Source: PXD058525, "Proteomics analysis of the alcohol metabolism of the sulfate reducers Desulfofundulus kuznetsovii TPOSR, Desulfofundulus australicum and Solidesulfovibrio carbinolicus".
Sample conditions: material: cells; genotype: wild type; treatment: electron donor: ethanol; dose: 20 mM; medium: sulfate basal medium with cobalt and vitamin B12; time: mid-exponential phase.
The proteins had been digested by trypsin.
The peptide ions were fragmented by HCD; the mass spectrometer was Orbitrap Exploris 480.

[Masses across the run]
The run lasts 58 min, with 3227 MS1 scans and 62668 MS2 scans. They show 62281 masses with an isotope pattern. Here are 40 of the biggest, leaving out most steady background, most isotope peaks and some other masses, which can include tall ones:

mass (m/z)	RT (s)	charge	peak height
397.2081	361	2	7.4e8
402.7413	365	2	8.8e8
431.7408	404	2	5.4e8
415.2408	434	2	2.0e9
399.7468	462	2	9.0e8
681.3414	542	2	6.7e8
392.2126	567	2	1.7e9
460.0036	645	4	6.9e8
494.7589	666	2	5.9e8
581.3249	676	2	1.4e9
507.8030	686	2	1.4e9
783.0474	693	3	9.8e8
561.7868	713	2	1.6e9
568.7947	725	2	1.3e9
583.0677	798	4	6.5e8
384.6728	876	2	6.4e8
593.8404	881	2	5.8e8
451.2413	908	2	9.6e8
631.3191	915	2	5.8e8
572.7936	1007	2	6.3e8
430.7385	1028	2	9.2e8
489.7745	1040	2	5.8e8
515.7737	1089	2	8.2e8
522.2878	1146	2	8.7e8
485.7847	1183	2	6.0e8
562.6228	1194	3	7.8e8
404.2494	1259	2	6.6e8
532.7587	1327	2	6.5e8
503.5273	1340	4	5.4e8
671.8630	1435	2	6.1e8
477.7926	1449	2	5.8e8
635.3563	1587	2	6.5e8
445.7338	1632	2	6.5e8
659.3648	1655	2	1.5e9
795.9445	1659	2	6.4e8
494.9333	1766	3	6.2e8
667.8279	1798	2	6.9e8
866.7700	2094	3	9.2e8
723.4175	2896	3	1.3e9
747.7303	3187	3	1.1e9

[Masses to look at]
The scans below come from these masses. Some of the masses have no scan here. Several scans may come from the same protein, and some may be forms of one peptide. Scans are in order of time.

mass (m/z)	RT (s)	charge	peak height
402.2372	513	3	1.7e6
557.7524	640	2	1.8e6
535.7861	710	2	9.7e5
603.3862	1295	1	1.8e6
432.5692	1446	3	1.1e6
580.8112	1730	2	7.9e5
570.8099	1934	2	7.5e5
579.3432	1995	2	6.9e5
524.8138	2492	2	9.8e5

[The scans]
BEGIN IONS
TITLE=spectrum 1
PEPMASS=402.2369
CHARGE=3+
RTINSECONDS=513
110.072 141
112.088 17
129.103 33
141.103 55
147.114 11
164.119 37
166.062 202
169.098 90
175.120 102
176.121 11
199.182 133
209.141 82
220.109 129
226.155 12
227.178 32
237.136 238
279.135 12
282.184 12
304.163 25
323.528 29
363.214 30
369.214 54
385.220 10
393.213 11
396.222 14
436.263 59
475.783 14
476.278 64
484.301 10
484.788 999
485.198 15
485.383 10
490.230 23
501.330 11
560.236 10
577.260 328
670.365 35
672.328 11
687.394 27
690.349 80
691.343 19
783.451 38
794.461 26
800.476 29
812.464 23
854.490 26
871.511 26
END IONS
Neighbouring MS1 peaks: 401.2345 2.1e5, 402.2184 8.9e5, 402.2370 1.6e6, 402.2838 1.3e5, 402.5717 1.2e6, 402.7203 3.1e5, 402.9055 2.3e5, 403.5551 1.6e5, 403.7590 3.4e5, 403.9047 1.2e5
Peptide matches: {"VHPALGEAVRR": 0.99}
Explained peaks: 110.072 H immonium, 112.088 R-NH3 immonium, 141.103 int PA-CO, 169.098 int PA, 175.120 y1+, 176.121 y1+ iso1, 209.141 a2+, 237.136 b2+, 282.184 int PAL, 323.528 y9+++, 369.214 y10+++, 436.263 y8++, 475.783 y9-H2O++, 476.278 y9-NH3++, 484.301 y4-NH3+, 484.788 y9++, 501.330 y4+, 670.365 y6-NH3+, 687.394 y6+, 783.451 y7-NH3+, 800.476 y7+, 854.490 y8-NH3+, 871.511 y8+

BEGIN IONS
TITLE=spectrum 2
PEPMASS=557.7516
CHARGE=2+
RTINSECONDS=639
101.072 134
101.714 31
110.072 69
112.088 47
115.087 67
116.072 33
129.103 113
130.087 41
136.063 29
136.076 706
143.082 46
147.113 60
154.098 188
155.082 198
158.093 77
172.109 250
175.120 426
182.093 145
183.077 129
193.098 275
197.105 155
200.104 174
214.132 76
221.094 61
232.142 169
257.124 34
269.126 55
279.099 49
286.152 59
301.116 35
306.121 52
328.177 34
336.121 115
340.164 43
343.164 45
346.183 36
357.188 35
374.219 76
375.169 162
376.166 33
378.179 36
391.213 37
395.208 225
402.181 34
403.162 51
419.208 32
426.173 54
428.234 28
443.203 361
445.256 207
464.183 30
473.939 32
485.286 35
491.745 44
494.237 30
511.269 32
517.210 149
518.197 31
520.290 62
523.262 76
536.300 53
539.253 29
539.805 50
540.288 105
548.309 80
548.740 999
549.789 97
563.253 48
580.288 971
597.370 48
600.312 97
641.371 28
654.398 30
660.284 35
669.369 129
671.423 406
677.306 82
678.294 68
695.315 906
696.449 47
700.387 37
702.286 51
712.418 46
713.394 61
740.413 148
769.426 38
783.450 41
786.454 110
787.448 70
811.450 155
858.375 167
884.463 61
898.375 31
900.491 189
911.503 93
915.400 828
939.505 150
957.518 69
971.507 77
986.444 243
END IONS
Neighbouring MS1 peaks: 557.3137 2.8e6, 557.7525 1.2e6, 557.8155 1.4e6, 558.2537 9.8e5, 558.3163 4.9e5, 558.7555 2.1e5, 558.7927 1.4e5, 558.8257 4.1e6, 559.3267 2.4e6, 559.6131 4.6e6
Peptide matches: {"QAGYDGQYGR": 0.99}
Explained peaks: 101.072 a1+, 112.088 R-NH3 immonium, 136.076 Y immonium, 158.093 y1-NH3+, 172.109 a2+, 175.120 y1+, 182.093 b2-H2O+, 183.077 b2-NH3+, 193.098 int GY-CO, 200.104 b2+, 221.094 int GY, 232.142 y2+, 257.124 b3+, 279.099 int YD, 301.116 int DGQ, 336.121 int GYD, 378.179 y3-NH3+, 395.208 y3+, 402.181 b4-H2O+, 403.162 b4-NH3+, 464.183 int YDGQ, 517.210 b5-H2O+, 518.197 b5-NH3+, 523.262 y4+, 548.740 p-H2O++, 563.253 y5-NH3+, 580.288 y5+, 677.306 y6-H2O+, 678.294 y6-NH3+, 695.315 y6+, 702.286 b7-H2O+, 858.375 y7+, 898.375 y8-NH3+, 915.400 y8+, 986.444 y9+
Further peaks fit a co-eluting peptide: GRNDLLAAQR [z=2] - 214.132 b2+, 328.177 b3+, 374.219 y3+, 443.203 b4+, 445.256 y4+, 669.369 b6+, 671.423 y6+, 740.413 b7+, 786.454 y7+, 811.450 b8+, 900.491 y8+, 939.505 b9+

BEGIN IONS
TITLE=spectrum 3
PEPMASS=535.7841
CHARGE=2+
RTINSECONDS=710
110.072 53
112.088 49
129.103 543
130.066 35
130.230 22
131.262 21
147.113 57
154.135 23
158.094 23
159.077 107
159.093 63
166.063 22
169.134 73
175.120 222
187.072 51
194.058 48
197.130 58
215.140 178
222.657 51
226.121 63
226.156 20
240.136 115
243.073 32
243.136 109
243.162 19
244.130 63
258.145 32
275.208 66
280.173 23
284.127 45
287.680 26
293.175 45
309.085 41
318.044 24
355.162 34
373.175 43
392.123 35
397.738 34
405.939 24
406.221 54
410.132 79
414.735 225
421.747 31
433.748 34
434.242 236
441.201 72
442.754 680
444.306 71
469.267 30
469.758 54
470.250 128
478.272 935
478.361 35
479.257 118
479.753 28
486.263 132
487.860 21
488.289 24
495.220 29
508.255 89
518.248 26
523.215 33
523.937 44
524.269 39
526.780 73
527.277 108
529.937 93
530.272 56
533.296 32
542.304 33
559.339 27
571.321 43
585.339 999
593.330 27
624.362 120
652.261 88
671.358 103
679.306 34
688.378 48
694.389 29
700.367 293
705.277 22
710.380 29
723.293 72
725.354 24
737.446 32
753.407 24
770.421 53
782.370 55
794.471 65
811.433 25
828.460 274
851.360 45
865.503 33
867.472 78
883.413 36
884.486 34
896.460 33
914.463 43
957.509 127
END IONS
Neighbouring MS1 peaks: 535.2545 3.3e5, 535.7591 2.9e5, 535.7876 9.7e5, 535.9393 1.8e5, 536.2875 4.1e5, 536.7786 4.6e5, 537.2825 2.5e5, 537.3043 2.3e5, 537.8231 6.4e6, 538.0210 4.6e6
Peptide matches: {"DAPVEDLRR": 0.99}
Explained peaks: 112.088 R-NH3 immonium, 158.094 y1-NH3+, 159.077 a2+, 175.120 y1+, 187.072 b2+, 280.173 y4++, 284.127 b3+, 433.748 y7-H2O++, 434.242 y7-NH3++, 441.201 int PVED, 442.754 y7++, 444.306 y3+, 469.267 y8-H2O++, 469.758 y8-NH3++, 478.272 y8++, 526.780 p-H2O++, 527.277 p-NH3++, 542.304 y4-NH3+, 559.339 y4+, 671.358 y5-NH3+, 688.378 y5+, 770.421 y6-NH3+, 867.472 y7-NH3+, 896.460 b8+

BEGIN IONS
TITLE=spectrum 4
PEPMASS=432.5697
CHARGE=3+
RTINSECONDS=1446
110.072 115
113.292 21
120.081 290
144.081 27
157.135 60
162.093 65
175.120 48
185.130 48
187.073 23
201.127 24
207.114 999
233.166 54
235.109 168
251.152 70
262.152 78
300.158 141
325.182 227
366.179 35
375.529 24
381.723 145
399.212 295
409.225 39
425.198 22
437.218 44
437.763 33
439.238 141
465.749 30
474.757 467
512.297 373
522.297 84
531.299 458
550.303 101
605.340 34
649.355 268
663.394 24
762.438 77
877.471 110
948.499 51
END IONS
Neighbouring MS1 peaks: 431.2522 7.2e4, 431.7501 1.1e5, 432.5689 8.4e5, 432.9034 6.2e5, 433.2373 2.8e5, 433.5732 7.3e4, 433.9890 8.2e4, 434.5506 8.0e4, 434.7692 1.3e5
Peptide matches: {"SFLADLHIHSR": 0.99}
Explained peaks: 110.072 H immonium, 120.081 F immonium, 157.135 int LA-CO, 175.120 y1+, 185.130 int LA, 187.073 int AD, 207.114 a2+, 235.109 b2+, 251.152 int LH, 262.152 y2+, 300.158 int LAD, 325.182 y5++, 366.179 int DLH, 381.723 y6++, 399.212 y3+, 437.218 int ADLH, 439.238 y7++, 465.749 y8-H2O++, 474.757 y8++, 512.297 y4+, 522.297 y9-H2O++, 531.299 y9++, 649.355 y5+, 762.438 y6+, 877.471 y7+, 948.499 y8+

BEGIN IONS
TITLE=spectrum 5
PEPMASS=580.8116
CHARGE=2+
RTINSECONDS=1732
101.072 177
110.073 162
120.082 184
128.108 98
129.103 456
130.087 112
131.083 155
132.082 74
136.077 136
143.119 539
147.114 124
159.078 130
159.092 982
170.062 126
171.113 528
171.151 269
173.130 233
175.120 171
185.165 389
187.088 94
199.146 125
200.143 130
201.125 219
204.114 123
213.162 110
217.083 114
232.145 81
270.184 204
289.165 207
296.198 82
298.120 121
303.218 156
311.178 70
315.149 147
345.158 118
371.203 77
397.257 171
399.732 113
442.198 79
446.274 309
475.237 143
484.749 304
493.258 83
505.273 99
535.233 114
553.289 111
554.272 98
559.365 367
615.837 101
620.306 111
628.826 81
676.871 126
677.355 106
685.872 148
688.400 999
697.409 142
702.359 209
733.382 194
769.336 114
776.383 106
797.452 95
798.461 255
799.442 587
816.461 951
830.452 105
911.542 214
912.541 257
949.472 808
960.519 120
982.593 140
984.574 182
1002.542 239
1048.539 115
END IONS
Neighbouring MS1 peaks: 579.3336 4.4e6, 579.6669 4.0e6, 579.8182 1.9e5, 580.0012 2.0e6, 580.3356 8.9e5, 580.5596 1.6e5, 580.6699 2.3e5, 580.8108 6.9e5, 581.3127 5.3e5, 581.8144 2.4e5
Peptide matches: {"SAWQELSLAR": 0.99}
Explained peaks: 101.072 Q immonium, 131.083 a2+, 159.078 b2+, 159.092 W immonium, 175.120 y1+, 345.158 b3+, 399.732 y7-H2O++, 446.274 y4+, 493.258 y8-NH3++, 559.365 y5+, 688.400 y6+, 799.442 y7-NH3+, 816.461 y7+, 1002.542 y8+

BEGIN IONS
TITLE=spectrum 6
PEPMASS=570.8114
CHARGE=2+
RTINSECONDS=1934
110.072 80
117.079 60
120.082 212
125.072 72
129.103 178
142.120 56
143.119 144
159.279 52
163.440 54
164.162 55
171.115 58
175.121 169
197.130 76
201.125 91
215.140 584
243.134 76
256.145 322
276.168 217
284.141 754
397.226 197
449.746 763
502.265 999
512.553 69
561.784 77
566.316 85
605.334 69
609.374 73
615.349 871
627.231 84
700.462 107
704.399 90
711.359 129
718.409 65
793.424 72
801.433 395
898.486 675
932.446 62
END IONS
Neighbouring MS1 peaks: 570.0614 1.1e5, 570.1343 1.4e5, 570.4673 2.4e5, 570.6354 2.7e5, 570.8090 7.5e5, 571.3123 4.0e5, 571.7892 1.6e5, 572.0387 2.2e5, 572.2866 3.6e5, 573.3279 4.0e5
Peptide matches: {"EIPWLPETR": 0.99}
Explained peaks: 175.121 y1+, 215.140 a2+, 243.134 b2+, 256.145 int PW-CO, 276.168 y2+, 284.141 int PW, 397.226 int IPW, 449.746 y7++, 502.265 y4+, 615.349 y5+, 801.433 y6+, 898.486 y7+

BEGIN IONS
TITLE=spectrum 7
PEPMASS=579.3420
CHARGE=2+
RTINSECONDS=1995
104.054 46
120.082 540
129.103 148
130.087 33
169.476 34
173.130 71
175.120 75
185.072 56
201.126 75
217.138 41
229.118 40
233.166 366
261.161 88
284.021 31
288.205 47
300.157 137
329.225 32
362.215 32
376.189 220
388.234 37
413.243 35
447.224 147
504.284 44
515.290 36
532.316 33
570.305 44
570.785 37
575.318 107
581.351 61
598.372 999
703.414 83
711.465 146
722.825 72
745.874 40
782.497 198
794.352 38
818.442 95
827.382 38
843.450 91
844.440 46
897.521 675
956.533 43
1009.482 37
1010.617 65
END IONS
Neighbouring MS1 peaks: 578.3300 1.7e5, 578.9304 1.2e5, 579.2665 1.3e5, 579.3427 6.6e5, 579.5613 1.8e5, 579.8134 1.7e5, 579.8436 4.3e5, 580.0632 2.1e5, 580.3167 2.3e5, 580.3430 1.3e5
Peptide matches: {"FLDALPLGGVR": 0.99}
Explained peaks: 120.082 F immonium, 175.120 y1+, 201.126 int LD-CO, 229.118 int LD, 233.166 a2+, 261.161 b2+, 300.157 int LDA, 376.189 b3+, 388.234 y4+, 413.243 int LDAL, 447.224 b4+, 581.351 y6-NH3+, 598.372 y6+, 711.465 y7+, 782.497 y8+, 897.521 y9+, 1010.617 y10+

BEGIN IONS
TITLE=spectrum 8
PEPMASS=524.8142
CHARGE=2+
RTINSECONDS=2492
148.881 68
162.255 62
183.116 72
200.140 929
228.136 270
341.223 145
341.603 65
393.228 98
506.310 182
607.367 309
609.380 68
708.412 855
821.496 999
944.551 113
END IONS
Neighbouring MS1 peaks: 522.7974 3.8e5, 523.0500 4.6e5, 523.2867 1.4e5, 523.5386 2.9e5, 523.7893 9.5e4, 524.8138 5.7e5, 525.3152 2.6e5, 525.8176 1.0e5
Peptide matches: {"NLLTTLFAR": 0.99}
Explained peaks: 200.140 a2+, 228.136 b2+, 341.223 b3+, 393.228 y3+, 506.310 y4+, 607.367 y5+, 708.412 y6+, 821.496 y7+

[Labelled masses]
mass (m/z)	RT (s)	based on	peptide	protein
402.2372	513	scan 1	VHPALGEAVRR	DNA helicase UvrD (A0A4P6HH00)
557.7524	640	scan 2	QAGYDGQYGR	DNA helicase UvrD (A0A4P6HH00)
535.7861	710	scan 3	DAPVEDLRR	DNA helicase UvrD (A0A4P6HH00)
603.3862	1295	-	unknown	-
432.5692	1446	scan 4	SFLADLHIHSR	DNA helicase UvrD (A0A4P6HH00)
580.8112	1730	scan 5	SAWQELSLAR	DNA helicase UvrD (A0A4P6HH00)
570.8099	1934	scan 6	EIPWLPETR	DNA helicase UvrD (A0A4P6HH00)
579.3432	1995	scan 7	FLDALPLGGVR	DNA helicase UvrD (A0A4P6HH00)
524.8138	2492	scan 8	NLLTTLFAR	DNA helicase UvrD (A0A4P6HH00)

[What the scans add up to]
- Scans 1, 2, 3, 4, 5, 6, 7 and 8: 8 peptides of DNA helicase UvrD (C3Y92_02920, A0A4P6HH00, Solidesulfovibrio carbinolicus). These scans cover residues 2-12, 75-83, 356-364, 374-393, 402-411, 595-604 and 1025-1035 of its 1055 residues.